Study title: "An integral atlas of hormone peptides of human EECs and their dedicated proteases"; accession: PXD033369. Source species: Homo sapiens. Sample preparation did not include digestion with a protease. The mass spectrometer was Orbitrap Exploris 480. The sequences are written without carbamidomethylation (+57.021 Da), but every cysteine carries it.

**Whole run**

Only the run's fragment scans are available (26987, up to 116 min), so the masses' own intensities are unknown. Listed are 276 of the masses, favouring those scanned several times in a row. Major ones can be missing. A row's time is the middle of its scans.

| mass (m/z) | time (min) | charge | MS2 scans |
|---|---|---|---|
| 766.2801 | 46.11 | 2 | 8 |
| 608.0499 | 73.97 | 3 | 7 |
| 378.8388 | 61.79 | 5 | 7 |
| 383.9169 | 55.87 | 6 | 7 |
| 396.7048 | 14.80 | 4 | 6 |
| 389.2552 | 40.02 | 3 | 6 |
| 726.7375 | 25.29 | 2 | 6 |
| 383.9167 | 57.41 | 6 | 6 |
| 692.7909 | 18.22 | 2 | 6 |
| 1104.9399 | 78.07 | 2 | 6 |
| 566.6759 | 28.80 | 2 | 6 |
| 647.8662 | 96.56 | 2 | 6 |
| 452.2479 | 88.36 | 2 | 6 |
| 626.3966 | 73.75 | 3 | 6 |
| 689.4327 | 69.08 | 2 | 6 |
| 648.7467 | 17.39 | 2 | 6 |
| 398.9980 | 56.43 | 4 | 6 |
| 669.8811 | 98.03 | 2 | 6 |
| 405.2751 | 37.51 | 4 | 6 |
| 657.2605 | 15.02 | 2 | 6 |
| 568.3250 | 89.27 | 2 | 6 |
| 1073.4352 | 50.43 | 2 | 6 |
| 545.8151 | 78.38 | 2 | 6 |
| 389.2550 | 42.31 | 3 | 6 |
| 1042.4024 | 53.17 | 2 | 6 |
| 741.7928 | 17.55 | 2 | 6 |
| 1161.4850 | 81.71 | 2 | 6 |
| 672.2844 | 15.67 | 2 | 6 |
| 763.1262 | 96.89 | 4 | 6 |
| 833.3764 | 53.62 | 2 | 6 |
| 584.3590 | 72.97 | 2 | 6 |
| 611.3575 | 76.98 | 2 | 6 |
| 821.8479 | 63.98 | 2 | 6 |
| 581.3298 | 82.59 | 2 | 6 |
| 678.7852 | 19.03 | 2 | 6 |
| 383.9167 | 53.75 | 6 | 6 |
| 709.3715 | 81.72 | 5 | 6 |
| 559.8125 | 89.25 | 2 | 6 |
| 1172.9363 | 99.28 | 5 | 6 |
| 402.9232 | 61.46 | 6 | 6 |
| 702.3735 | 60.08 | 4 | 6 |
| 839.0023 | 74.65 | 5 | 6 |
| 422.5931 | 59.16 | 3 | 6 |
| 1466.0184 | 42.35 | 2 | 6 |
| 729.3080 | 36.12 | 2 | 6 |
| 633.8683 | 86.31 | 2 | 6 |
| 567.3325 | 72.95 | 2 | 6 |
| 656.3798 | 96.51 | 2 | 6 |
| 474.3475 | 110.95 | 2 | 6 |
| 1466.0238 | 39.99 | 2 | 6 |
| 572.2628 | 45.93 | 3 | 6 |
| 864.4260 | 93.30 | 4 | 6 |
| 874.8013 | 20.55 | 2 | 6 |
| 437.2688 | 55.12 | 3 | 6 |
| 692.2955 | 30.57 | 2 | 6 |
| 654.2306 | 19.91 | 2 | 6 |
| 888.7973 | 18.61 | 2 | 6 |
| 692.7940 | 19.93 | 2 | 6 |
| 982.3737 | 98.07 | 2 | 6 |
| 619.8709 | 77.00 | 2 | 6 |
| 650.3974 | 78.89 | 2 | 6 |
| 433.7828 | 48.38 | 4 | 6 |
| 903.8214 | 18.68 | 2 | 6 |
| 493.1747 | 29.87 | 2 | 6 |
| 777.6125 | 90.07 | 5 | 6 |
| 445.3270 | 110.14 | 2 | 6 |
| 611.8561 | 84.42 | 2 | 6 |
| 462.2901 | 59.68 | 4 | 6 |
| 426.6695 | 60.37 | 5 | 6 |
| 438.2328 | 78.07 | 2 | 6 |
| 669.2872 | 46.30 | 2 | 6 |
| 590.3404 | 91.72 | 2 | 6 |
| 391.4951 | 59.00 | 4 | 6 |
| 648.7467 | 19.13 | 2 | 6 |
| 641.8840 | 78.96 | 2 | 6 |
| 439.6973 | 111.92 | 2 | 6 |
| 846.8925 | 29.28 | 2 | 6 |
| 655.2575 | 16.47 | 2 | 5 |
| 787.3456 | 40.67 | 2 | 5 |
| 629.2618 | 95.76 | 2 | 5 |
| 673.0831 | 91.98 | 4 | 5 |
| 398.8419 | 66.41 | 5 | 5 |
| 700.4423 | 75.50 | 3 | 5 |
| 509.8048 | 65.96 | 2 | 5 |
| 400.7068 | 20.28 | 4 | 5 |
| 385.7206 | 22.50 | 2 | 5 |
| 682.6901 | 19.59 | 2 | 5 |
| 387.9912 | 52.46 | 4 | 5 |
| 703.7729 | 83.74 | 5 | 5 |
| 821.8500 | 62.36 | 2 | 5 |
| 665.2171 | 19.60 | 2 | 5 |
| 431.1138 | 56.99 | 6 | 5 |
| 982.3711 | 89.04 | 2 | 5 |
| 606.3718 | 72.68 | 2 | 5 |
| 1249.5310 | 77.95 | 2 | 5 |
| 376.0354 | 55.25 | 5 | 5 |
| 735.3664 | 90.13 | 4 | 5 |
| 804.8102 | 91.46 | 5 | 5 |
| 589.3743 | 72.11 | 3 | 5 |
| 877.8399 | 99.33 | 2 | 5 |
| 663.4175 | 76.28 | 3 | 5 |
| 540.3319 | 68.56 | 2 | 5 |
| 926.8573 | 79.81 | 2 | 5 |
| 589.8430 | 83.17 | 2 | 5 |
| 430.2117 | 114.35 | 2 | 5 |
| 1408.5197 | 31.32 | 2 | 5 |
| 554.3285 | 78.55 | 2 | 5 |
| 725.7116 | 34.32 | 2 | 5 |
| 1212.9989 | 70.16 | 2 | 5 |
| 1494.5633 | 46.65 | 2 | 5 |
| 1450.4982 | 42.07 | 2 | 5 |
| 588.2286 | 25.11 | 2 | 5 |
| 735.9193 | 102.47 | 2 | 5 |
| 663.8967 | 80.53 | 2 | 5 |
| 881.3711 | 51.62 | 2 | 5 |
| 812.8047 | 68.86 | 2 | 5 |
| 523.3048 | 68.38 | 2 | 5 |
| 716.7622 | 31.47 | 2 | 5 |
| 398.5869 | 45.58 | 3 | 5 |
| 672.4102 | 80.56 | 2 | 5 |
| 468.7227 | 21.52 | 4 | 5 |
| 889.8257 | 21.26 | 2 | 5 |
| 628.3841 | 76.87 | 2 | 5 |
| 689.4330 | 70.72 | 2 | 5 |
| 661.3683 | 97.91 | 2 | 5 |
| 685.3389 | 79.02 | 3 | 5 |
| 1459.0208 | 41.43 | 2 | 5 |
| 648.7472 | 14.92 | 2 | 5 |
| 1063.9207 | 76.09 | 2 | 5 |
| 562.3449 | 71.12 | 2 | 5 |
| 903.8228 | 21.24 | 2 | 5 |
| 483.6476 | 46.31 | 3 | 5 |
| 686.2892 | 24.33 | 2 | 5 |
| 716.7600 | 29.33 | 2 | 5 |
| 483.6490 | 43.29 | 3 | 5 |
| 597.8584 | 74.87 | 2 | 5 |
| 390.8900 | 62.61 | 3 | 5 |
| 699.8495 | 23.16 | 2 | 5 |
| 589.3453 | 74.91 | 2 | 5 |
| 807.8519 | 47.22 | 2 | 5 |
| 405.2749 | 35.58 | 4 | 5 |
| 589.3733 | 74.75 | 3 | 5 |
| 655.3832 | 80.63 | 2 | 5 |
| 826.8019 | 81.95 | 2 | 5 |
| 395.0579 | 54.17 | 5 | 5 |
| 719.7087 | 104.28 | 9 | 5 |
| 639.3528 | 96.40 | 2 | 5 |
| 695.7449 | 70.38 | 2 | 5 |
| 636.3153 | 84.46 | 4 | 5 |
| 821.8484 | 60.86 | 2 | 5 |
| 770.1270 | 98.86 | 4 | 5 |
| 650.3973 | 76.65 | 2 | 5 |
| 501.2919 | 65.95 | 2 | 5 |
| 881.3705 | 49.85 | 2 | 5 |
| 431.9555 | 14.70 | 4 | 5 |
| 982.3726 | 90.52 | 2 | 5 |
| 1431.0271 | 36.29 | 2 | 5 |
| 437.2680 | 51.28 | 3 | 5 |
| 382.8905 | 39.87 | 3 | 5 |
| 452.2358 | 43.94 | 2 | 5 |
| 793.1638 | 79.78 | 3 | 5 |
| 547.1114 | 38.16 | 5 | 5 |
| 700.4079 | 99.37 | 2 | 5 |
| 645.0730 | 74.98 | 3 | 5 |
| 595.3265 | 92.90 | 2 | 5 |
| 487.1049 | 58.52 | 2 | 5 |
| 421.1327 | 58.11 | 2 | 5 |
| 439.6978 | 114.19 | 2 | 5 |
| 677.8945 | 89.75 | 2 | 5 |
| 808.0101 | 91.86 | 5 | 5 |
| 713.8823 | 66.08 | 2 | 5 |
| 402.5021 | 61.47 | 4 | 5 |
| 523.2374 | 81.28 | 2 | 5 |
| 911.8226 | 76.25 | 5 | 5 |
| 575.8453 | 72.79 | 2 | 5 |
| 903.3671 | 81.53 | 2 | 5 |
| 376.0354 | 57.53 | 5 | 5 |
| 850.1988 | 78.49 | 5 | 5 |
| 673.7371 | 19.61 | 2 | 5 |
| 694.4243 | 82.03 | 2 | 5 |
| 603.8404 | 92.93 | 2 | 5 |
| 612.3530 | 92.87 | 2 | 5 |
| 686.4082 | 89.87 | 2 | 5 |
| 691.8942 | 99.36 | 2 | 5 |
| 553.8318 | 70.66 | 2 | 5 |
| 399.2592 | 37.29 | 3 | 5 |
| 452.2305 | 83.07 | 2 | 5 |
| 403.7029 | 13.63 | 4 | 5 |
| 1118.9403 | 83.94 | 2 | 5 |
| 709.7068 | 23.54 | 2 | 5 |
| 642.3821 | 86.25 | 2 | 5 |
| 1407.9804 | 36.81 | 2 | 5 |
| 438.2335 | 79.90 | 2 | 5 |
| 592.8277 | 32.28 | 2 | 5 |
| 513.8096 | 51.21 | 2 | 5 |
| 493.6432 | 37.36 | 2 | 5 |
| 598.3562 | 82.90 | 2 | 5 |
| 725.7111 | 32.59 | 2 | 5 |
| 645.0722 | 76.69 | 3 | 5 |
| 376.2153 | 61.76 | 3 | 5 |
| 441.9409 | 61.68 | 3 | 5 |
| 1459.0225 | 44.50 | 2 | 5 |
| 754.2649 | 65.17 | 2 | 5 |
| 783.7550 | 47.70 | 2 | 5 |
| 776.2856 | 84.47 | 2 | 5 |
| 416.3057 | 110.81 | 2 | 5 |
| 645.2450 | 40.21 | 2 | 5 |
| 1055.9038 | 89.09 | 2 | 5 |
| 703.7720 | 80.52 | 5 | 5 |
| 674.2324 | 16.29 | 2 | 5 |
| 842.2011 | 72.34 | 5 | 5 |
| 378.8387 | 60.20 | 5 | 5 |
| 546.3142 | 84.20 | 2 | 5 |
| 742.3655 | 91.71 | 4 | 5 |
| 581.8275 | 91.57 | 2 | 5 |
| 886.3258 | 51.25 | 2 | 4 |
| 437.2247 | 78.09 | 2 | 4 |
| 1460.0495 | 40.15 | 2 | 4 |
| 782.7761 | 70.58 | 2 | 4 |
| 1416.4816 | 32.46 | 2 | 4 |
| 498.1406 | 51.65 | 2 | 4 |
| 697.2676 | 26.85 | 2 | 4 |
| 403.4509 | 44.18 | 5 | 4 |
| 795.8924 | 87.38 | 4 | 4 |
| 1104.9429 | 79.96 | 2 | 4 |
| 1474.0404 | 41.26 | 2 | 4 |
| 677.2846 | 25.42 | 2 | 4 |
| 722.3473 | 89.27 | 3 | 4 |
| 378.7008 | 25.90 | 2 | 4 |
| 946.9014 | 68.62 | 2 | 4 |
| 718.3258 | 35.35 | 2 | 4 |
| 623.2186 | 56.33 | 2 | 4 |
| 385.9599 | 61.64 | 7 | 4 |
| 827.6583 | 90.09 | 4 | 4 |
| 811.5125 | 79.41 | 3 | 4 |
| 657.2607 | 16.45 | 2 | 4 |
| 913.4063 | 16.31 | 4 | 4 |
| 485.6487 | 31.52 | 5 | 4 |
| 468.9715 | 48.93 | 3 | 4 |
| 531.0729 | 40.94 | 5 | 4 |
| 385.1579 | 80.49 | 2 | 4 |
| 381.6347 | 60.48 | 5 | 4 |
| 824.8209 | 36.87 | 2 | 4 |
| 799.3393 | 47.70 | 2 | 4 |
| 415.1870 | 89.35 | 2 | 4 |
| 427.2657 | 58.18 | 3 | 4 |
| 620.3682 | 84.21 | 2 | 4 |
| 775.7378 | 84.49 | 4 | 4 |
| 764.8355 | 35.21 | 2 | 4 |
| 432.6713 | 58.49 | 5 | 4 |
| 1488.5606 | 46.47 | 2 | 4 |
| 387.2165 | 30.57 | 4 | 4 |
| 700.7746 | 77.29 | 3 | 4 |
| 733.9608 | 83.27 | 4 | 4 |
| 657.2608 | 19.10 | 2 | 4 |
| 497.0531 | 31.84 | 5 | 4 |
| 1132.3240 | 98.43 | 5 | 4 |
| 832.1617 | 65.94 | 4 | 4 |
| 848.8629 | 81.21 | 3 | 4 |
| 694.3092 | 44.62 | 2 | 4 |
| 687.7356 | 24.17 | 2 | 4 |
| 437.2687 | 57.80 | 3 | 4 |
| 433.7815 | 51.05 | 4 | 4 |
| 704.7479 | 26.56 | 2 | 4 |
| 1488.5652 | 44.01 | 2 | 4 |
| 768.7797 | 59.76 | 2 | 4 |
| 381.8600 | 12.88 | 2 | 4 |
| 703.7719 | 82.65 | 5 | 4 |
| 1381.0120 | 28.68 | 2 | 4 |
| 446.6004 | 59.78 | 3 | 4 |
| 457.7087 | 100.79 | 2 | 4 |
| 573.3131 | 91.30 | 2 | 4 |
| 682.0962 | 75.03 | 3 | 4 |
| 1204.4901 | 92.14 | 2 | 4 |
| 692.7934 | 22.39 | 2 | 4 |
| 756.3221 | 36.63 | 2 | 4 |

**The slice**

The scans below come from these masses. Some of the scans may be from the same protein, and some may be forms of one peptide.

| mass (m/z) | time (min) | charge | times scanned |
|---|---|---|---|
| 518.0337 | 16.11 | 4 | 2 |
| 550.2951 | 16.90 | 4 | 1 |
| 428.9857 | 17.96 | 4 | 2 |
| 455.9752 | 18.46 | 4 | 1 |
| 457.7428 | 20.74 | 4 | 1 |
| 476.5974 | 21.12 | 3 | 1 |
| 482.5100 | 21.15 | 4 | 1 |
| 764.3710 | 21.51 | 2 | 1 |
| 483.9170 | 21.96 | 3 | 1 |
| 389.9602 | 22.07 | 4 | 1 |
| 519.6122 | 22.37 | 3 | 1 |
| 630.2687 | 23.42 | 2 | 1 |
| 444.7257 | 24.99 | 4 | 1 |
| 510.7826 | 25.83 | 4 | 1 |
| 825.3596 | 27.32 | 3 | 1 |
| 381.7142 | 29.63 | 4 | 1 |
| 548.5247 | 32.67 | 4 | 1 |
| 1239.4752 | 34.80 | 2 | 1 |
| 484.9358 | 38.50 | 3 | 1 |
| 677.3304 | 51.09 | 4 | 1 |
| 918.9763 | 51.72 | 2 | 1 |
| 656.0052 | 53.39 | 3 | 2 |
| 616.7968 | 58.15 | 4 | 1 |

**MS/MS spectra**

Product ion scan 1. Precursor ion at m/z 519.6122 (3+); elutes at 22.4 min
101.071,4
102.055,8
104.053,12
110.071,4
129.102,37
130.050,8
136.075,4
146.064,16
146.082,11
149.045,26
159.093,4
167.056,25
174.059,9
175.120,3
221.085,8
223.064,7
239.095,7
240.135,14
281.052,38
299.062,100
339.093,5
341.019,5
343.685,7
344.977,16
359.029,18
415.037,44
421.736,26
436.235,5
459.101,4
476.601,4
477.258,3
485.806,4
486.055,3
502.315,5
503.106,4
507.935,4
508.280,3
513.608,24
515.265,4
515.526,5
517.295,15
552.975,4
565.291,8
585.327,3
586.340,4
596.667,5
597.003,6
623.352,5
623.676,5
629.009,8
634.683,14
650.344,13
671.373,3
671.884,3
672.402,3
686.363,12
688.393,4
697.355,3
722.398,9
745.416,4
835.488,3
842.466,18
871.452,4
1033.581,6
Best match: EKGLSAEPGWQAKR
How sure: high
Other candidates: none in contention
Marked peaks: 421.74 [y7^2+], 513.61 [parent-H2O^3+], 842.47 [y7], 240.14 [b2-H2O], 650.34 [y12^2+], 102.06 [a1], 565.29 [y10^2+], 502.32 [y4], 159.09 [Imm-W], 101.07 [Imm-Q], 745.42 [y6], 476.60 [y13^3+], 688.39 [y5], 175.12 [y1], 477.26 [y8-H2O^2+], 671.37 [y5-NH3], 697.36 [b7-H2O]

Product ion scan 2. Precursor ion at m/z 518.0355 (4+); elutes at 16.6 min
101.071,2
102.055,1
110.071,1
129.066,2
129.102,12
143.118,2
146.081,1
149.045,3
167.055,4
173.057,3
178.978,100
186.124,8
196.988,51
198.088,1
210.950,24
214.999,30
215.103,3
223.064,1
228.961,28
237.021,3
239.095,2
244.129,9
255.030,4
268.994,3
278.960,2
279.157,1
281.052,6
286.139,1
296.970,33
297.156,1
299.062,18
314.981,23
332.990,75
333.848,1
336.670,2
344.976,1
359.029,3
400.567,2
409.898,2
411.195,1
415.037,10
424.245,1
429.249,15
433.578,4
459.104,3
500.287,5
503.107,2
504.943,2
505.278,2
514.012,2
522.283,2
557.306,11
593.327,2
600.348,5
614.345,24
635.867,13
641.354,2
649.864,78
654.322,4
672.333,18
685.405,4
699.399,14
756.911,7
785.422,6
Best match: IRKGESRSEALAVDGAGKPGA
How sure: fairly high
Other candidates: none in contention
Marked peaks: 649.86 [b12^2+], 614.35 [b11^2+], 672.33 [y8], 429.25 [y5], 699.40 [b13^2+], 557.31 [y7], 244.13 [y3], 756.91 [b14^2+], 785.42 [b15^2+], 500.29 [y6], 654.32 [y8-H2O], 433.58 [b12^3+], 409.90 [b11^3+], 522.28 [b9^2+], 505.28 [b14^3+ M+1], 129.07 [y2-H2O], 641.35 [b12-NH3^2+], 504.94 [b14^3+], 336.67 [y8^2+], 102.06 [Imm-E], 286.14 [int. AVD], 279.16 [y7^2+]

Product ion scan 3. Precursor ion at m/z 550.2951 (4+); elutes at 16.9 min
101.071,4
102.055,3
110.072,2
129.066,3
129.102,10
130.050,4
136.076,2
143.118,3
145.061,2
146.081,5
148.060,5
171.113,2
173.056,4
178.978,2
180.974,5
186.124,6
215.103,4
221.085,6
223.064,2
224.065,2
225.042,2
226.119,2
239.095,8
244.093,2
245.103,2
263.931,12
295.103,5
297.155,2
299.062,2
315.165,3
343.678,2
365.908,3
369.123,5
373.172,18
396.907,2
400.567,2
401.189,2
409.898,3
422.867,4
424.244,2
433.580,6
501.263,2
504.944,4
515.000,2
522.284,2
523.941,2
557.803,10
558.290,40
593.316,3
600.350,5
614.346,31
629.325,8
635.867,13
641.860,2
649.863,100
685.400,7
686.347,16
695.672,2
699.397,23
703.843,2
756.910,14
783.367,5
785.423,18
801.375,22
Relative to scan 2, this peptide measures about 129.04 Da heavier. Recurring here: that scan's b11^2+, b11^3+, b12^2+, b12^3+, b13^2+, b14^2+, b14^3+ and b15^2+. Moved by the same mass, divided by the ion's charge: that scan's y3 to 373.17 (y4 here), y5 to 558.29 (y6 here), y6 to 629.33 (y7 here), y7 to 686.35 (y8 here), y7^2+ to 343.68 (y8^2+ here).
Best match: IRKGESRSEALAVDGAGKPGAE
How sure: high
Other candidates: none in contention
Marked peaks: 649.86 [b12^2+], 558.29 [y6], 614.35 [b11^2+], 699.40 [b13^2+], 801.38 [y9], 785.42 [b15^2+], 373.17 [y4], 686.35 [y8], 756.91 [b14^2+], 557.80 [b10^2+], 629.33 [y7], 186.12 [int. KG], 433.58 [b12^3+], 148.06 [y1], 783.37 [y9-H2O], 215.10 [int. VD], 504.94 [b14^3+], 101.07 [int. GA-CO], 173.06 [int. DG], 130.05 [y1-H2O], 315.17 [y7^2+], 143.12 [int. AV-CO], 129.07 [int. GA], 409.90 [b11^3+], 102.06 [Imm-E], 501.26 [y5], 226.12 [int. PGA], 522.28 [b9^2+], 244.09 [int. DGA], 145.06 [int. DG-CO], 171.11 [int. AV], 401.19 [y9^2+], 343.68 [y8^2+]

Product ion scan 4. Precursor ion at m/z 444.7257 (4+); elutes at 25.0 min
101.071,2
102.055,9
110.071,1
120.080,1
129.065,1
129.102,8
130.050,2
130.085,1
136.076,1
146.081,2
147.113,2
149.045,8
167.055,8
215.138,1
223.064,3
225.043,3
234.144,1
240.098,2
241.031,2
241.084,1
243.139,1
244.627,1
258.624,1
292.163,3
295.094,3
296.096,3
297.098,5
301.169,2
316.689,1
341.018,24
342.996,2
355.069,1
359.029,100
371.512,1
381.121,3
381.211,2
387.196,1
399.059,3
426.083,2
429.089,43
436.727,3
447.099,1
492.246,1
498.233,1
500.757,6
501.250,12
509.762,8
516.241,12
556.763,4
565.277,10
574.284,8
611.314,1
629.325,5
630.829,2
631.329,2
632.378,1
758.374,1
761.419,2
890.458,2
Best match: GGKSGELEQEEERLSK
How sure: high
Other candidates: none in contention
Marked peaks: 516.24 [b6], 501.25 [y8-NH3^2+], 565.28 [y9-H2O^2+], 102.06 [Imm-E], 129.10 [y1-H2O], 509.76 [y8^2+], 574.28 [y9^2+], 500.76 [y8-H2O^2+], 629.33 [b7], 436.73 [y7-H2O^2+], 147.11 [y1], 761.42 [y6], 631.33 [y10^2+ M+1], 381.21 [y6^2+], 890.46 [y7], 630.83 [y10^2+], 101.07 [Imm-Q], 498.23 [b6-H2O], 316.69 [y5^2+], 611.31 [b7-H2O], 632.38 [y5], 258.62 [b6^2+], 234.14 [y2], 758.37 [b8], 130.09 [y1-NH3], 387.20 [b5]

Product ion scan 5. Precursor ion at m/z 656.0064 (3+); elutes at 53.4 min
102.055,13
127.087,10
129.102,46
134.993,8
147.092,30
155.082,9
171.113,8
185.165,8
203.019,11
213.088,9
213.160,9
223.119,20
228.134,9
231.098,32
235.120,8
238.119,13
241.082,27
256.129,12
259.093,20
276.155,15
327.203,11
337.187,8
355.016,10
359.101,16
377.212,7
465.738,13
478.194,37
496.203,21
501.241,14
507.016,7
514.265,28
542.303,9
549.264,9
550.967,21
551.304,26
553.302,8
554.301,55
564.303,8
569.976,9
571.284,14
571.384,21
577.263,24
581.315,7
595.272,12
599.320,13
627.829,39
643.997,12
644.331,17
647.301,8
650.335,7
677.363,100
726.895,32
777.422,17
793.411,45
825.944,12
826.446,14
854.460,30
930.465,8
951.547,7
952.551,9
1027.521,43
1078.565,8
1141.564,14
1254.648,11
Best match: EEGPTVVLNPHPSLGYKE
How sure: high
Other candidates: none in contention
Marked peaks: 677.36 [y12^2+], 793.41 [y7], 1027.52 [y9], 627.83 [y11^2+], 726.90 [y13^2+], 231.10 [a2], 854.46 [y16^2+], 514.27 [y9^2+], 241.08 [b2-H2O], 551.30 [y15^3+ M+1], 550.97 [y15^3+], 496.20 [b5-H2O], 259.09 [b2], 777.42 [y14^2+], 276.16 [y2], 1141.56 [y10], 571.28 [y10^2+], 826.45 [y15^2+ M+1], 465.74 [y8^2+], 102.06 [a1], 238.12 [int. GPT-H2O], 256.13 [int. GPT], 825.94 [y15^2+], 595.27 [b6-H2O], 1254.65 [y11], 327.20 [int. VLN], 127.09 [int. GP-CO], 228.13 [int. LN], 155.08 [int. GP], 213.16 [int. VL], 569.98 [y16^3+], 235.12 [int. PH], 171.11 [int. LG], 930.47 [y8], 185.17 [int. VL-CO]

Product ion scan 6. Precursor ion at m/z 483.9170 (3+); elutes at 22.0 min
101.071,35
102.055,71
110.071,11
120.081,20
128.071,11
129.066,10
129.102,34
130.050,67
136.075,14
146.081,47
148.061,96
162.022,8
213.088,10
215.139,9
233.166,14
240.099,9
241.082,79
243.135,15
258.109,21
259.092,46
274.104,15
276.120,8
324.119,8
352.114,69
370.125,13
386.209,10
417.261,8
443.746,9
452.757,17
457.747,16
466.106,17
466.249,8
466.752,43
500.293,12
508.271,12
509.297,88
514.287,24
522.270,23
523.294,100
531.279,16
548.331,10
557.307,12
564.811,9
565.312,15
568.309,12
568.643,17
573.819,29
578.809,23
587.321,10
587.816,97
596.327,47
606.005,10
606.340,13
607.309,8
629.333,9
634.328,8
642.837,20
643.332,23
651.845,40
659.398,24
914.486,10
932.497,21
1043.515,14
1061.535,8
Best match: LFRGGKSGELEQE
How sure: high
Other candidates: none in contention
Marked peaks: 523.29 [b10^2+], 587.82 [b11^2+], 148.06 [y1], 102.06 [Imm-E], 130.05 [y1-H2O], 259.09 [y2-NH3], 466.75 [b9^2+], 651.85 [b12^2+], 101.07 [Imm-Q], 659.40 [b6], 578.81 [b11-H2O^2+], 643.33 [b12-NH3^2+], 258.11 [y2-H2O], 932.50 [b9], 120.08 [Imm-F], 642.84 [b12-H2O^2+], 457.75 [b9-H2O^2+], 274.10 [int. SGE], 243.14 [int. EL], 233.17 [a2], 914.49 [b9-H2O], 215.14 [int. EL-CO], 276.12 [y2], 417.26 [b3]

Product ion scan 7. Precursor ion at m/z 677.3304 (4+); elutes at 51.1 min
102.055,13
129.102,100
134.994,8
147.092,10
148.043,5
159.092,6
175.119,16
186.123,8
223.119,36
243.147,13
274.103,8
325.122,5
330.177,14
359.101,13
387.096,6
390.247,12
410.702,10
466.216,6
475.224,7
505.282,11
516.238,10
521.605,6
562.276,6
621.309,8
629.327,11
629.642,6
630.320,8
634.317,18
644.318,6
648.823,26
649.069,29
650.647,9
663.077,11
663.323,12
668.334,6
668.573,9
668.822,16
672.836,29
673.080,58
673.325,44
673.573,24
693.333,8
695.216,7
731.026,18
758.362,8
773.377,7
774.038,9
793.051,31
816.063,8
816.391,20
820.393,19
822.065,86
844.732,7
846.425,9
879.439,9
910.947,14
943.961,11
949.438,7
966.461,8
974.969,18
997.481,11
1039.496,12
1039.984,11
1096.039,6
Compared with scan 4, this peptide measures about 930.42 Da heavier. Shared peaks include that scan's b6, b7 and b8. Shifted by that mass, divided by the ion's charge: scan 4's y6^2+ to 846.43 (y13^2+ here), y8^2+ to 974.97 (y15^2+ here), y9^2+ to 1039.50 (y16^2+ here), y10^2+ to 1096.04 (y17^2+ here).
Best match: GGKSGELEQEEERLSKEWEDSKR
How sure: high
Other candidates: none in contention
Marked peaks: 822.07 [y20^3+], 673.08 [parent-NH3^4+], 673.33 [parent-NH3^4+ M+1], 793.05 [y19^3+], 649.07 [y21^4+ M+1], 672.84 [parent-H2O^4+], 648.82 [y21^4+], 673.57 [parent-NH3^4+ M+2], 820.39 [y6], 731.03 [y17^3+], 974.97 [y15^2+], 634.32 [y5], 175.12 [y1], 910.95 [y14^2+], 330.18 [b4], 243.15 [b3], 102.06 [Imm-E], 663.32 [y22^4+ M+1], 1039.50 [y16^2+], 390.25 [y3], 505.28 [y4], 943.96 [b17^2+], 629.33 [b7], 663.08 [y22^4+], 516.24 [b6], 410.70 [y6^2+], 846.43 [y13^2+], 774.04 [y18^3+], 879.44 [b16^2+], 186.12 [int. GK], 693.33 [y16^3+], 630.32 [y10-H2O^2+], 274.10 [int. SGE], 758.36 [b8], 966.46 [y15-NH3^2+], 949.44 [y7], 773.38 [y12-NH3^2+], 475.22 [y7^2+], 844.73 [b22^3+], 629.64 [b17^3+], 466.22 [y7-H2O^2+], 1096.04 [y17^2+], 159.09 [Imm-W], 521.61 [y12^3+]

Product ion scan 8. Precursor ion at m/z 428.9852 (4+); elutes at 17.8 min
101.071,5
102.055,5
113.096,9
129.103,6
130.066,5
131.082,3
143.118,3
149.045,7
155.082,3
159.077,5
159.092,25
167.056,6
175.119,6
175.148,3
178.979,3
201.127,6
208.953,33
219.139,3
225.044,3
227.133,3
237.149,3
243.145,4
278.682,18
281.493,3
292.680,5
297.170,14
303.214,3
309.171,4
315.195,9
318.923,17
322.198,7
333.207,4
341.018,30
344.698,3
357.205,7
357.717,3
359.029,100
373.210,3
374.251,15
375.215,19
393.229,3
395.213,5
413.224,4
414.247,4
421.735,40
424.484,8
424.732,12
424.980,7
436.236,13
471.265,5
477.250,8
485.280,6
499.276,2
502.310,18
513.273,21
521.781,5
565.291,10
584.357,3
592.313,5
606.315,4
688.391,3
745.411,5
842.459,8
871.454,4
Compared with scan 1, the neutral mass is about 156.10 Da heavier. The peaks in common include that scan's y1, y4, y5, y6, y7, y7^2+ and y10^2+.
Best match: REKGLSAEPGWQAKR
How sure: high
Other candidates: none in contention
Marked peaks: 421.74 [y7^2+], 159.09 [Imm-W], 513.27 [b10^2+], 502.31 [y4], 374.25 [y3], 436.24 [b8^2+], 424.73 [parent-NH3^4+], 565.29 [y10^2+], 477.25 [y8-H2O^2+], 424.48 [parent-H2O^4+], 842.46 [y7], 424.98 [parent-NH3^4+ M+1], 175.12 [y1], 485.28 [y4-NH3], 101.07 [Imm-Q], 292.68 [b5^2+], 521.78 [y9^2+], 471.27 [b4], 745.41 [y6], 102.06 [Imm-E], 159.08 [int. SA], 414.25 [b3], 413.22 [y7-NH3^2+], 606.32 [b11^2+], 243.15 [y4-NH3^2+], 155.08 [int. PG], 584.36 [b5], 373.21 [y6^2+], 281.49 [y7^3+], 344.70 [y5^2+], 688.39 [y5], 131.08 [int. SA-CO], 303.21 [y2], 227.13 [b4-H2O^2+]

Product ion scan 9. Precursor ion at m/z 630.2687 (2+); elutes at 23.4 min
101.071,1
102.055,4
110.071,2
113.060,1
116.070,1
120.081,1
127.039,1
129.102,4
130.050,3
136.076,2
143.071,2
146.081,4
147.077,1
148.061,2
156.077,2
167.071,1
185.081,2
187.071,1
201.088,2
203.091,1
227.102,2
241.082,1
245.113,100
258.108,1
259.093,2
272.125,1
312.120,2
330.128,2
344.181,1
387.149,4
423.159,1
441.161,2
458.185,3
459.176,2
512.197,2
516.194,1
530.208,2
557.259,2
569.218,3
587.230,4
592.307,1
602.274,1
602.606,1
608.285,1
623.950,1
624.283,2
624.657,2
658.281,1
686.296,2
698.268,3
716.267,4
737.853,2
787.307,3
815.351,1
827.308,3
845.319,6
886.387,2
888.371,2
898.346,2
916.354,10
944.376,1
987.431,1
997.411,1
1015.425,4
Best match: EEAEAGEEAVPE
How sure: high
Other candidates: none in contention
Marked peaks: 245.11 [y2], 916.35 [b9], 845.32 [b8], 1015.43 [b10], 587.23 [b6], 387.15 [int. EAGE], 102.06 [a1], 716.27 [b7], 569.22 [b6-H2O], 698.27 [b7-H2O], 827.31 [b8-H2O], 130.05 [y1-H2O], 898.35 [b9-H2O], 330.13 [b3], 201.09 [int. EA], 259.09 [b2], 148.06 [y1], 512.20 [b5-H2O], 441.16 [b4-H2O], 312.12 [b3-H2O], 530.21 [b5], 459.18 [b4], 227.10 [y2-H2O], 997.41 [b10-H2O], 272.13 [int. AEA], 344.18 [y3], 187.07 [int. GE], 258.11 [int. EAG], 241.08 [b2-H2O], 987.43 [a10]

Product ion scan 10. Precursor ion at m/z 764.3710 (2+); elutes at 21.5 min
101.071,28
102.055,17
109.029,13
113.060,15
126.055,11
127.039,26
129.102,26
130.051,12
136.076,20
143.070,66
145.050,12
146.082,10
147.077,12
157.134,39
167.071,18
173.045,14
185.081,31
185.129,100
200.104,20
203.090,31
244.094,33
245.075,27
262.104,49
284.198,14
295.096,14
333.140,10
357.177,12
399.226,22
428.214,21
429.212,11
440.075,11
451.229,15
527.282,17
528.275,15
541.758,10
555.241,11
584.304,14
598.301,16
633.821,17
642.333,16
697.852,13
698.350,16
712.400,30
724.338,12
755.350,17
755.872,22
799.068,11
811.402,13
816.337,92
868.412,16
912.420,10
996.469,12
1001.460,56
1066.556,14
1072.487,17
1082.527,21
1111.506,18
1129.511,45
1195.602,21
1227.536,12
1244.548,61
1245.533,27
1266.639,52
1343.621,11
Best match: LAVDGAGKPGAEEAQD
How sure: high
Other candidates: none in contention
Marked peaks: 185.13 [b2], 816.34 [y8], 1244.55 [y13], 1001.46 [y10], 1266.64 [b14], 262.10 [y2], 1129.51 [y12], 157.13 [a2], 244.09 [y2-H2O], 712.40 [b8], 101.07 [Imm-Q], 245.08 [y2-NH3], 399.23 [b4], 1195.60 [b13], 200.10 [int. AQ], 1111.51 [y12-H2O], 1072.49 [y11], 102.06 [Imm-E], 527.28 [b6], 633.82 [b14^2+], 598.30 [b13^2+], 698.35 [b15^2+ M+1], 1066.56 [b12], 284.20 [b3], 584.30 [b7], 697.85 [b15^2+], 1227.54 [y13-NH3], 1343.62 [y14], 555.24 [int. PGAEEA], 333.14 [y3]

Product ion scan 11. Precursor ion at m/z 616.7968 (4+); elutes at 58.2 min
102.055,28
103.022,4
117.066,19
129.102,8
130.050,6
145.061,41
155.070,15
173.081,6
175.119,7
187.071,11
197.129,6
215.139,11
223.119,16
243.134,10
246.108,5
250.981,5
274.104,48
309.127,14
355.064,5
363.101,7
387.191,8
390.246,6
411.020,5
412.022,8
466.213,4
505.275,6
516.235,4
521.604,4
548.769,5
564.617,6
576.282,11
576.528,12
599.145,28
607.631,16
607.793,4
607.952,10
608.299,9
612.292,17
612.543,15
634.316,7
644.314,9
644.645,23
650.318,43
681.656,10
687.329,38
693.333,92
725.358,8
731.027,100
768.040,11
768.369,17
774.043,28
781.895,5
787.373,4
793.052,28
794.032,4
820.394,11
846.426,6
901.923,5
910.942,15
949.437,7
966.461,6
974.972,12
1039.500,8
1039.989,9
Against scan 7, the neutral mass is about 242.13 Da lighter. Recurring here: scan 7's y13^2+, y14^2+, y15^2+, y16^2+, y16^3+, y17^3+, y18^3+ and y19^3+. Shifted by that mass: scan 7's b6 to 274.10 (b3 here), b7 to 387.19 (b4 here), b8 to 516.24 (b5 here).
Best match: SGELEQEEERLSKEWEDSKR
How sure: high
Other candidates: none in contention
Marked peaks: 731.03 [y17^3+], 693.33 [y16^3+], 274.10 [b3], 650.32 [y15^3+], 145.06 [b2], 102.06 [Imm-E], 793.05 [y19^3+], 774.04 [y18^3+], 117.07 [a2], 612.29 [parent-H2O^4+], 607.63 [y14^3+], 910.94 [y14^2+], 612.54 [parent-NH3^4+], 974.97 [y15^2+], 215.14 [int. EL-CO], 820.39 [y6], 187.07 [int. GE], 243.13 [int. EL], 1039.50 [y16^2+], 387.19 [b4], 634.32 [y5], 949.44 [y7], 175.12 [y1], 390.25 [y3], 846.43 [y13^2+], 564.62 [y13^3+], 505.28 [y4], 966.46 [y15-NH3^2+], 246.11 [a3], 781.90 [y12^2+], 466.21 [y7-H2O^2+], 516.24 [b5], 521.60 [y12^3+]

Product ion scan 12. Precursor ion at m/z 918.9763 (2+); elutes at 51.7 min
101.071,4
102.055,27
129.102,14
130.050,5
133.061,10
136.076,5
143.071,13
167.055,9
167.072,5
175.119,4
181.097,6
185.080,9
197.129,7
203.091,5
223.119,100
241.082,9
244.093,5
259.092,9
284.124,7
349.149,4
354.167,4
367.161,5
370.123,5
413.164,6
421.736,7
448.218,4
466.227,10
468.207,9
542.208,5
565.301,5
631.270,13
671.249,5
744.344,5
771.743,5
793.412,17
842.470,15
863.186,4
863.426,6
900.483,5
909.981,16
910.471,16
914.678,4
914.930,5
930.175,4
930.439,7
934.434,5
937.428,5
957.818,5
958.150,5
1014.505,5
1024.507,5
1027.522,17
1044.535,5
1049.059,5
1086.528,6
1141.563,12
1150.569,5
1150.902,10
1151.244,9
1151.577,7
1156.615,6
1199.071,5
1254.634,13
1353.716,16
Against scan 5, this peptide measures about 129.06 Da lighter. Shared peaks include scan 5's y7, y9, y10 and y11.
Best match: EGPTVVLNPHPSLGYKE
How sure: fairly high
Other candidates: none in contention
Marked peaks: 102.06 [a1], 1027.52 [y9], 793.41 [y7], 910.47 [parent-NH3^2+], 909.98 [parent-H2O^2+], 1353.72 [y12], 1254.63 [y11], 1141.56 [y10], 466.23 [b5-H2O], 284.12 [b3], 565.30 [b6-H2O], 367.16 [b4-H2O], 136.08 [Imm-Y], 130.05 [y1-H2O]

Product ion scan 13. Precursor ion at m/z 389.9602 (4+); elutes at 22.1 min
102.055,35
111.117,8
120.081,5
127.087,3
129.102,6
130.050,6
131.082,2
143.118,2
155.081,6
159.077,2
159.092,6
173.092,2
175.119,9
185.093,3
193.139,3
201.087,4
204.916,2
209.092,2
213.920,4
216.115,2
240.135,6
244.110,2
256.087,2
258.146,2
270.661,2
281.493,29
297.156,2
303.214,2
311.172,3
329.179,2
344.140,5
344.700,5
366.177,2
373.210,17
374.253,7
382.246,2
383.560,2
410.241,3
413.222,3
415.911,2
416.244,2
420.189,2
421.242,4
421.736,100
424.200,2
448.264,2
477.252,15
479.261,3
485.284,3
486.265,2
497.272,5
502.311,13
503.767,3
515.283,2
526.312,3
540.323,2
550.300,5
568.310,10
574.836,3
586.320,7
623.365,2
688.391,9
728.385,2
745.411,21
Same neutral mass as scan 1, in a different charge state and at about the same time. Shared peaks include scan 1's y1, y4, y5, y6 and y7^2+.
Best match: EKGLSAEPGWQAKR
How sure: high
Other candidates: none in contention
Marked peaks: 421.74 [y7^2+], 102.06 [a1], 281.49 [y7^3+], 745.41 [y6], 373.21 [y6^2+], 477.25 [y8-H2O^2+], 502.31 [y4], 568.31 [b6-H2O], 175.12 [y1], 688.39 [y5], 586.32 [b6], 374.25 [y3], 159.09 [Imm-W], 240.14 [b2-H2O], 155.08 [int. PG], 344.70 [y5^2+], 497.27 [b5-H2O], 201.09 [int. AE], 485.28 [y4-NH3], 413.22 [y7-NH3^2+], 410.24 [b4-H2O], 127.09 [int. PG-CO], 258.15 [b2], 131.08 [int. SA-CO], 159.08 [int. SA], 216.12 [int. GW-CO], 244.11 [int. GW], 303.21 [y2], 297.16 [b3-H2O], 515.28 [b5], 728.39 [y6-NH3], 173.09 [int. AE-CO]

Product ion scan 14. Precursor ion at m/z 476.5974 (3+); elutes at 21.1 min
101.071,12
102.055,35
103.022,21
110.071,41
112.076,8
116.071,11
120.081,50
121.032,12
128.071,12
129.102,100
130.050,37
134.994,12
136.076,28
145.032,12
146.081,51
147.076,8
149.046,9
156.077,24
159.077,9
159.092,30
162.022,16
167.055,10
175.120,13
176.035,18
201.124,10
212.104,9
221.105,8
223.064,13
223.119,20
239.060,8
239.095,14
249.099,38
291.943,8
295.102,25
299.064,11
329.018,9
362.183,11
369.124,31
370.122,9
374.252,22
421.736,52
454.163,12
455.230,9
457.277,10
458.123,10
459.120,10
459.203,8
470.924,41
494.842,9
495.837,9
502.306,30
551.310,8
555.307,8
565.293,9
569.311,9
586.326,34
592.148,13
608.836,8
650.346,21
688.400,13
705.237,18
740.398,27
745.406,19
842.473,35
Relative to scan 13, the neutral mass is about 129.04 Da lighter. Recurring here: scan 13's y1, y3, y4, y5, y6 and y7^2+. Moved by the same mass: that scan's b6 to 457.28 (b5 here).
Best match: KGLSAEPGWQAKR
How sure: high
Other candidates: none in contention
Marked peaks: 421.74 [y7^2+], 470.92 [parent-NH3^3+], 102.06 [Imm-E], 842.47 [y7], 586.33 [b6], 502.31 [y4], 159.09 [Imm-W], 740.40 [b8], 374.25 [y3], 650.35 [y12^2+], 745.41 [y6], 175.12 [y1], 688.40 [y5], 101.07 [Imm-Q], 362.18 [b8-NH3^2+], 457.28 [b5], 565.29 [y10^2+], 455.23 [b9-NH3^2+]

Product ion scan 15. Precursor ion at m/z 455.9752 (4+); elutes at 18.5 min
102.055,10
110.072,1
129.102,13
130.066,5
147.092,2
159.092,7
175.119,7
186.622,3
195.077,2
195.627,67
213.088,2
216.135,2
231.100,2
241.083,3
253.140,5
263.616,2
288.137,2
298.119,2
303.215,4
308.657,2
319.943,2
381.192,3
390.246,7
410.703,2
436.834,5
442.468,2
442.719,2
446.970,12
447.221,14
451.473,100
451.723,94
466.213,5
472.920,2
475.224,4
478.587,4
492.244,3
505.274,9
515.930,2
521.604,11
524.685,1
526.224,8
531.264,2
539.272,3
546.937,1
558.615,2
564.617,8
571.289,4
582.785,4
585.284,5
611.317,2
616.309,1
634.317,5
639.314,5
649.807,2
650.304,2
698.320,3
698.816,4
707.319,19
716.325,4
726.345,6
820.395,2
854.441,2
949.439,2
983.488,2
Relative to scan 11, this peptide measures about 643.29 Da lighter. Recurring here: scan 11's y1, y3, y4, y5, y6, y7, y12^3+ and y13^3+.
Best match: EEERLSKEWEDSKR
How sure: high
Other candidates: none in contention
Marked peaks: 451.47 [parent-H2O^4+], 451.72 [parent-NH3^4+], 195.63 [y3^2+], 707.32 [b11-H2O^2+], 521.60 [y12^3+], 102.06 [a1], 505.27 [y4], 564.62 [y13^3+], 526.22 [b4-H2O], 175.12 [y1], 159.09 [Imm-W], 390.25 [y3], 726.35 [b6-H2O], 466.21 [y7-H2O^2+], 253.14 [y4^2+], 585.28 [b9-H2O^2+], 634.32 [y5], 639.31 [b5-H2O], 303.22 [y2], 716.33 [b11^2+], 475.22 [y7^2+], 582.79 [y9^2+], 478.59 [y11^3+], 241.08 [b2-H2O], 539.27 [y8^2+], 186.62 [y3-H2O^2+], 492.24 [b8-H2O^2+], 983.49 [b8-H2O], 854.44 [b7-H2O], 820.40 [y6], 216.14 [int. SK], 231.10 [a2], 949.44 [y7], 263.62 [b4-H2O^2+], 308.66 [y5-H2O^2+], 650.30 [b10-NH3^2+], 649.81 [b10-H2O^2+], 410.70 [y6^2+], 616.31 [y5-H2O]

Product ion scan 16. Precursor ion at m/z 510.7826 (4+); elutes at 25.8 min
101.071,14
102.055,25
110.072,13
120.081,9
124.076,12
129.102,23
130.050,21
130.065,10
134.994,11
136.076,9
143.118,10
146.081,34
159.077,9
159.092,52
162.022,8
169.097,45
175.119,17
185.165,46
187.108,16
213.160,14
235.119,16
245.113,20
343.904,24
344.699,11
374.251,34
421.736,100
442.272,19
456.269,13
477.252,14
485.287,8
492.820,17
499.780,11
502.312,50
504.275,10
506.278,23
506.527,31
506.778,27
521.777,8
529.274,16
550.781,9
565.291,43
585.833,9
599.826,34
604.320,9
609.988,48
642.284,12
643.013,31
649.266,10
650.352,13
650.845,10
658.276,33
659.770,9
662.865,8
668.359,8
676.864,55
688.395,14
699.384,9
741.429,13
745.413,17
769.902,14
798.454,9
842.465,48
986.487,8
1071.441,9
Against scan 8, the neutral mass is about 327.19 Da heavier. The peaks in common include scan 8's y4, y5, y5^2+, y6, y7, y7^2+, y9^2+ and y10^2+. Shifted by that mass, divided by the ion's charge: scan 8's b3 to 741.43 (b6 here), b4 to 798.45 (b7 here), b5^2+ to 456.27 (b8^2+ here), b8^2+ to 599.83 (b11^2+ here), b10^2+ to 676.86 (b13^2+ here).
Best match: LVDREKGLSAEPGWQAKR
How sure: high
Other candidates: none in contention
Marked peaks: 421.74 [y7^2+], 676.86 [b13^2+], 159.09 [Imm-W], 502.31 [y4], 609.99 [y16^3+], 842.47 [y7], 185.17 [a2], 565.29 [y10^2+], 599.83 [b11^2+], 374.25 [y3], 506.53 [parent-NH3^4+], 643.01 [y17^3+], 506.78 [parent-NH3^4+ M+1], 102.06 [Imm-E], 506.28 [parent-H2O^4+], 175.12 [y1], 745.41 [y6], 529.27 [int. DREK], 477.25 [y8-H2O^2+], 101.07 [Imm-Q], 769.90 [b14^2+], 213.16 [b2], 688.40 [y5], 456.27 [b8^2+], 741.43 [b6], 650.35 [y12^2+], 344.70 [y5^2+], 159.08 [int. SA], 798.45 [b7], 521.78 [y9^2+], 485.29 [y4-NH3]

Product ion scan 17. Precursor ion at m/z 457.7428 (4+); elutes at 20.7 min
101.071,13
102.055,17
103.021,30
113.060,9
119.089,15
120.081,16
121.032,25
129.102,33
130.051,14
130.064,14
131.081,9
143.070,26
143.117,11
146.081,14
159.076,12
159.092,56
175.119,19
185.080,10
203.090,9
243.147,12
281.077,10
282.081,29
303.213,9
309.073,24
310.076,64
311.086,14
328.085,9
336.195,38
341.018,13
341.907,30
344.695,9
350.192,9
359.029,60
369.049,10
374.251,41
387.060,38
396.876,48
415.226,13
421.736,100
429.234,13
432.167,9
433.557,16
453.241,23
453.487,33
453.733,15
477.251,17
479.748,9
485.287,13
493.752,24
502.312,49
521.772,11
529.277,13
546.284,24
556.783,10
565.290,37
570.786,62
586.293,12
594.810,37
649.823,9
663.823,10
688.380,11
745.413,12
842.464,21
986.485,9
Against scan 8, this peptide measures about 115.03 Da heavier. The peaks in common include scan 8's y4, y5, y5^2+, y6, y7, y7^2+, y9^2+ and y10^2+. Shifted by that mass, divided by the ion's charge: scan 8's b3 to 529.28 (b4 here), b4 to 586.29 (b5 here), b5^2+ to 350.19 (b6^2+ here), b8^2+ to 493.75 (b9^2+ here), b10^2+ to 570.79 (b11^2+ here).
Best match: DREKGLSAEPGWQAKR
How sure: high
Other candidates: none in contention
Marked peaks: 421.74 [y7^2+], 570.79 [b11^2+], 159.09 [Imm-W], 502.31 [y4], 374.25 [y3], 565.29 [y10^2+], 453.49 [parent-NH3^4+], 493.75 [b9^2+], 453.24 [parent-H2O^4+], 842.46 [y7], 175.12 [y1], 477.25 [y8-H2O^2+], 102.06 [Imm-E], 453.73 [parent-NH3^4+ M+1], 429.23 [b8^2+], 529.28 [b4], 485.29 [y4-NH3], 101.07 [Imm-Q], 243.15 [y4-NH3^2+], 159.08 [int. SA], 745.41 [y6], 586.29 [b5], 688.38 [y5], 521.77 [y9^2+], 663.82 [b12^2+], 556.78 [y10-NH3^2+], 350.19 [b6^2+], 986.49 [b9], 131.08 [int. SA-CO], 303.21 [y2], 344.70 [y5^2+]

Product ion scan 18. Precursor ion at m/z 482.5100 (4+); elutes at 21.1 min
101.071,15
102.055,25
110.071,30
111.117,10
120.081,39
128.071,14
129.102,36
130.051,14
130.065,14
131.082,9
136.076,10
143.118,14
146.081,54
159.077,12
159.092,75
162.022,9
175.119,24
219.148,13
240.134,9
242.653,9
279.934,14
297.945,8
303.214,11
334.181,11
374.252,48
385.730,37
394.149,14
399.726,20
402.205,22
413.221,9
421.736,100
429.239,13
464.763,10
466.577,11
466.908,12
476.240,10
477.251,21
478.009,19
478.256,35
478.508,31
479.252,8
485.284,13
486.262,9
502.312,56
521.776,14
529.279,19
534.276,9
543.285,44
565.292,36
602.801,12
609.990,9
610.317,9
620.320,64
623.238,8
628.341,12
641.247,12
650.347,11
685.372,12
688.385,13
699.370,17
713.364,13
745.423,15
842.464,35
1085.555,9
Compared with scan 17, the neutral mass is about 99.07 Da heavier. Shared peaks include scan 17's y3, y4, y5, y6, y7, y7^2+, y9^2+ and y10^2+. Shifted by that mass, divided by the ion's charge: scan 17's b4 to 628.34 (b5 here), b5 to 685.37 (b6 here), b6^2+ to 399.73 (b7^2+ here), b9 to 1085.56 (b10 here), b9^2+ to 543.29 (b10^2+ here).
Best match: VDREKGLSAEPGWQAKR
How sure: high
Other candidates: none in contention
Marked peaks: 421.74 [y7^2+], 159.09 [Imm-W], 620.32 [b12^2+], 502.31 [y4], 374.25 [y3], 543.29 [b10^2+], 565.29 [y10^2+], 478.26 [parent-NH3^4+], 842.46 [y7], 478.51 [parent-NH3^4+ M+1], 102.06 [Imm-E], 175.12 [y1], 477.25 [y8-H2O^2+], 399.73 [b7^2+], 478.01 [parent-H2O^4+], 745.42 [y6], 101.07 [Imm-Q], 521.78 [y9^2+], 485.28 [y4-NH3], 713.36 [b13^2+], 688.39 [y5], 159.08 [int. SA], 685.37 [b6], 628.34 [b5], 650.35 [y12^2+], 303.21 [y2], 334.18 [b6-H2O^2+], 131.08 [int. SA-CO], 1085.56 [b10], 413.22 [y7-NH3^2+], 534.28 [b10-H2O^2+], 609.99 [y16^3+], 486.26 [y8^2+]

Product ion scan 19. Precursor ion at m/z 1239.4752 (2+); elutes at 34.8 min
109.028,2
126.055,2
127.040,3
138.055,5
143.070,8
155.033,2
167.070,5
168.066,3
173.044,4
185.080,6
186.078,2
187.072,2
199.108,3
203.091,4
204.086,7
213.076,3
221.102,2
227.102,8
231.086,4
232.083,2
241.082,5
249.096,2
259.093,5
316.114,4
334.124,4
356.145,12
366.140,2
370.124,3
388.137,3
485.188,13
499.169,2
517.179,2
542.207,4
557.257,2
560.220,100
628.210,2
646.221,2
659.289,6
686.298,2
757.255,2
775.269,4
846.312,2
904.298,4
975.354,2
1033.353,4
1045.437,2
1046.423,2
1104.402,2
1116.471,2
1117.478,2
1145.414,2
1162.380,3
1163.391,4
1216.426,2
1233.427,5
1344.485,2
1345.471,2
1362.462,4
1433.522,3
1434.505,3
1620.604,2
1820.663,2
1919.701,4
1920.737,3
Best match: EEEEEEEEEAEAGEEAVPEEEG
How sure: high
Other candidates: none in contention
Marked peaks: 560.22 [y5], 485.19 [int. PEEE], 356.15 [int. PEE], 227.10 [int. PE], 659.29 [y6], 1233.43 [b10], 241.08 [b2-H2O], 259.09 [b2], 316.11 [y3-H2O], 1362.46 [b11], 334.12 [y3], 1033.35 [b8], 1163.39 [b9 M+1], 904.30 [b7], 775.27 [b6], 542.21 [y5-H2O], 1162.38 [b9], 370.12 [b3-H2O], 388.14 [b3], 1433.52 [b12], 199.11 [int. PE-CO], 1117.48 [y11 M+1], 646.22 [b5], 517.18 [b4], 757.26 [b6-H2O], 499.17 [b4-H2O], 628.21 [b5-H2O], 1045.44 [y10], 1116.47 [y11], 187.07 [y2-H2O], 1344.49 [b11-H2O]

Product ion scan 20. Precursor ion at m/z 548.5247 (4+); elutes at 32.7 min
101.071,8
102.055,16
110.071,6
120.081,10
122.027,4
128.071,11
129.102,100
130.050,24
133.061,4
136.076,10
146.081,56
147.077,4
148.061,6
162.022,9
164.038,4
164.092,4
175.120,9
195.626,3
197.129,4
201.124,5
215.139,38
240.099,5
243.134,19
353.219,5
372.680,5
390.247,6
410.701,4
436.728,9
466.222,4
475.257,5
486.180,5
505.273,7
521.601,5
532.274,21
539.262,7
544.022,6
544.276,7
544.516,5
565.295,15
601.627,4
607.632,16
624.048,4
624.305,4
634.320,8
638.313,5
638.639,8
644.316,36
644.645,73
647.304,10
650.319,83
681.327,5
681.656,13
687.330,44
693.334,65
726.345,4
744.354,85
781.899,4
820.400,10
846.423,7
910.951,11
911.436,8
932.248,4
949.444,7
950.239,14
Compared with scan 11, the neutral mass is about 273.09 Da lighter. The peaks in common include that scan's y7, y12^2+, y12^3+, y13^2+, y14^2+, y14^3+, y15^3+ and y16^3+.
Best match: LEQEEERLSKEWEDSKR
How sure: high
Other candidates: none in contention
Marked peaks: 650.32 [y15^3+], 693.33 [y16^3+], 215.14 [a2], 243.13 [b2], 102.06 [Imm-E], 607.63 [y14^3+], 910.95 [y14^2+], 820.40 [y6], 175.12 [y1], 101.07 [Imm-Q], 634.32 [y5], 949.44 [y7], 539.26 [y8^2+], 505.27 [y4], 544.28 [parent-H2O^4+ M+1], 846.42 [y13^2+], 544.02 [parent-H2O^4+], 390.25 [y3], 521.60 [y12^3+], 410.70 [y6^2+], 781.90 [y12^2+], 466.22 [y7-H2O^2+], 195.63 [y3^2+]

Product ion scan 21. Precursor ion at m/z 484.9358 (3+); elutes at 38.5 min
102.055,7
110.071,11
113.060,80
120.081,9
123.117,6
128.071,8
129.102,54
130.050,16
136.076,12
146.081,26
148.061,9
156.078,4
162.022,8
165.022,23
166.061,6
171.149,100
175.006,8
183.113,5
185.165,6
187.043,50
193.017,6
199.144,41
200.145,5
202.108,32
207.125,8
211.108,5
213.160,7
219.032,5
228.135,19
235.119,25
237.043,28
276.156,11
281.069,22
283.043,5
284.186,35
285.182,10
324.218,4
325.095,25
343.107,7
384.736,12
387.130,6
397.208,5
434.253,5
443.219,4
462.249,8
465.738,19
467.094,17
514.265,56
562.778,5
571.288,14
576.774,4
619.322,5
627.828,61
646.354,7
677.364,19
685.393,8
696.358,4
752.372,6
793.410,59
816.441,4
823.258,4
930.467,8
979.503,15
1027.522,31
Relative to scan 5, the neutral mass is about 513.21 Da lighter. Shared peaks include scan 5's y7, y8, y8^2+, y9, y9^2+, y10^2+, y11^2+ and y12^2+.
Best match: VVLNPHPSLGYKE
How sure: high
Other candidates: none in contention
Marked peaks: 171.15 [a2], 627.83 [y11^2+], 793.41 [y7], 514.27 [y9^2+], 199.14 [b2], 1027.52 [y9], 235.12 [int. PH], 465.74 [y8^2+], 677.36 [y12^2+], 228.14 [int. LN], 130.05 [y1-H2O], 571.29 [y10^2+], 136.08 [Imm-Y], 110.07 [Imm-H], 276.16 [y2], 148.06 [y1], 207.13 [int. PH-CO], 930.47 [y8], 462.25 [int. LNPH], 102.06 [Imm-E], 213.16 [int. VL], 646.35 [int. PSLGYK], 185.17 [int. VL-CO], 562.78 [y10-NH3^2+], 211.11 [y3-H2O^2+], 397.21 [y7^2+], 696.36 [y6]

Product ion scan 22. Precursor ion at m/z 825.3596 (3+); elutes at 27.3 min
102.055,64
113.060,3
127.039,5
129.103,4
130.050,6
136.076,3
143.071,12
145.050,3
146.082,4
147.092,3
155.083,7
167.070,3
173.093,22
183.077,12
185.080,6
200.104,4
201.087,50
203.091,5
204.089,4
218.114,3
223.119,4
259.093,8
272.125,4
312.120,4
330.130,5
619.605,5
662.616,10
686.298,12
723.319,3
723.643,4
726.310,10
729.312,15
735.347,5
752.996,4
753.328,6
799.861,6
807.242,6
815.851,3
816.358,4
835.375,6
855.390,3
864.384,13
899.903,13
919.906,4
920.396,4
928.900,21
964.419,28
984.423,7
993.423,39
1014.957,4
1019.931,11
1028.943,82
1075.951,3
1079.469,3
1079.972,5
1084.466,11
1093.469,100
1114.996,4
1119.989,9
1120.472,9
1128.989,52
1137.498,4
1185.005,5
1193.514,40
Best match: AEPGWQAKREEEEEEEEEAEA-(amid)
How sure: fairly high
Other candidates: none in contention
Marked peaks: 1093.47 [b18^2+], 1028.94 [b17^2+], 102.06 [Imm-E], 1128.99 [b19^2+], 201.09 [b2], 1193.51 [b20^2+], 964.42 [b16^2+], 173.09 [a2], 899.90 [b15^2+], 183.08 [b2-H2O], 1019.93 [b17-H2O^2+], 1084.47 [b18-H2O^2+], 1120.47 [b19-NH3^2+], 1119.99 [b19-H2O^2+], 259.09 [int. EE], 155.08 [int. PG], 835.38 [b14^2+], 1079.97 [y18-H2O^2+], 1185.01 [b20-NH3^2+], 330.13 [int. EEA], 200.10 [y2-H2O], 312.12 [int. EEA-H2O], 1137.50 [y19^2+], 723.32 [b7-NH3], 218.11 [y2]

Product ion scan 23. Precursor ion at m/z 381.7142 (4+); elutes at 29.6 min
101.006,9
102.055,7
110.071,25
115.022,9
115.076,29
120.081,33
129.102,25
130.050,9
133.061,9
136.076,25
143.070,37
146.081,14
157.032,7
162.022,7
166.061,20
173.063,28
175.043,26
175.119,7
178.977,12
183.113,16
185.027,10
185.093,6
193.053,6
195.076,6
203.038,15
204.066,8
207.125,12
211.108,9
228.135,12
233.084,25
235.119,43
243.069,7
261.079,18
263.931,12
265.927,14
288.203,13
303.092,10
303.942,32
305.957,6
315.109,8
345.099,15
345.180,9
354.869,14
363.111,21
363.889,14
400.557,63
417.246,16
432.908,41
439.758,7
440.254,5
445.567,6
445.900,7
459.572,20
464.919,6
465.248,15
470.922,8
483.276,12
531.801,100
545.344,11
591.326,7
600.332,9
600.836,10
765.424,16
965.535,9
Best match: LNPHPSLGYKEIR
How sure: high
Other candidates: none in contention
Marked peaks: 531.80 [y9^2+], 400.56 [y10^3+], 432.91 [y11^3+], 110.07 [Imm-H], 136.08 [Imm-Y], 765.42 [y6], 417.25 [y3], 354.87 [y9^3+], 288.20 [y2], 228.14 [b2], 483.28 [y8^2+], 545.34 [y4], 600.84 [y10^2+ M+1], 211.11 [b2-NH3], 600.33 [y10^2+], 965.54 [y8], 470.92 [y12^3+], 175.12 [y1], 591.33 [y10-H2O^2+], 439.76 [y7^2+], 102.06 [Imm-E]

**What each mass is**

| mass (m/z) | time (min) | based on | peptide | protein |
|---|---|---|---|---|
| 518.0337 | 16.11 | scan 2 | IRKGESRSEALAVDGAGKPGA | CHGA |
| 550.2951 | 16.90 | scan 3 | IRKGESRSEALAVDGAGKPGAE | CHGA |
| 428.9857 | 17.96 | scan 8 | REKGLSAEPGWQAKR | CHGA |
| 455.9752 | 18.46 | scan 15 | EEERLSKEWEDSKR | CHGA |
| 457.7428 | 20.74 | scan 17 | DREKGLSAEPGWQAKR | CHGA |
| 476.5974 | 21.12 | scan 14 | KGLSAEPGWQAKR | CHGA |
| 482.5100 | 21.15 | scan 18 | VDREKGLSAEPGWQAKR | CHGA |
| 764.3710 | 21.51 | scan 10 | LAVDGAGKPGAEEAQD | CHGA |
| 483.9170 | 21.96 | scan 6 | LFRGGKSGELEQE | CHGA |
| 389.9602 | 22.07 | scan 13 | EKGLSAEPGWQAKR | CHGA |
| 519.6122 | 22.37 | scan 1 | EKGLSAEPGWQAKR | CHGA |
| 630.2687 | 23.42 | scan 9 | EEAEAGEEAVPE | CHGA |
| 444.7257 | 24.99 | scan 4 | GGKSGELEQEEERLSK | CHGA |
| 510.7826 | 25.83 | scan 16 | LVDREKGLSAEPGWQAKR | CHGA |
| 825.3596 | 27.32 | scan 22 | AEPGWQAKREEEEEEEEEAEA-(amid) | CHGA |
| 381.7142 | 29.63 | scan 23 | LNPHPSLGYKEIR | CHGA |
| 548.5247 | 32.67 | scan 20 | LEQEEERLSKEWEDSKR | CHGA |
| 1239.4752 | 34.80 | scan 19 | EEEEEEEEEAEAGEEAVPEEEG | CHGA |
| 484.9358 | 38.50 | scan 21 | VVLNPHPSLGYKE | CHGA |
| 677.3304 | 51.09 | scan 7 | GGKSGELEQEEERLSKEWEDSKR | CHGA |
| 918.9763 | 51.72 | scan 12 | EGPTVVLNPHPSLGYKE | CHGA |
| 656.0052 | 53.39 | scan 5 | EEGPTVVLNPHPSLGYKE | CHGA |
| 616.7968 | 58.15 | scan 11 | SGELEQEEERLSKEWEDSKR | CHGA |

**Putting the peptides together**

- Scans 1, 2, 3, 4, 5, 6, 7, 8, 9, 10, 11, 12, 13, 14, 15, 16, 17, 18, 19, 20, 21, 22 and 23: 22 peptides of Chromogranin-A (CHGA, P10645). These scans cover residues 210-290 and 316-341 of its 457 residues.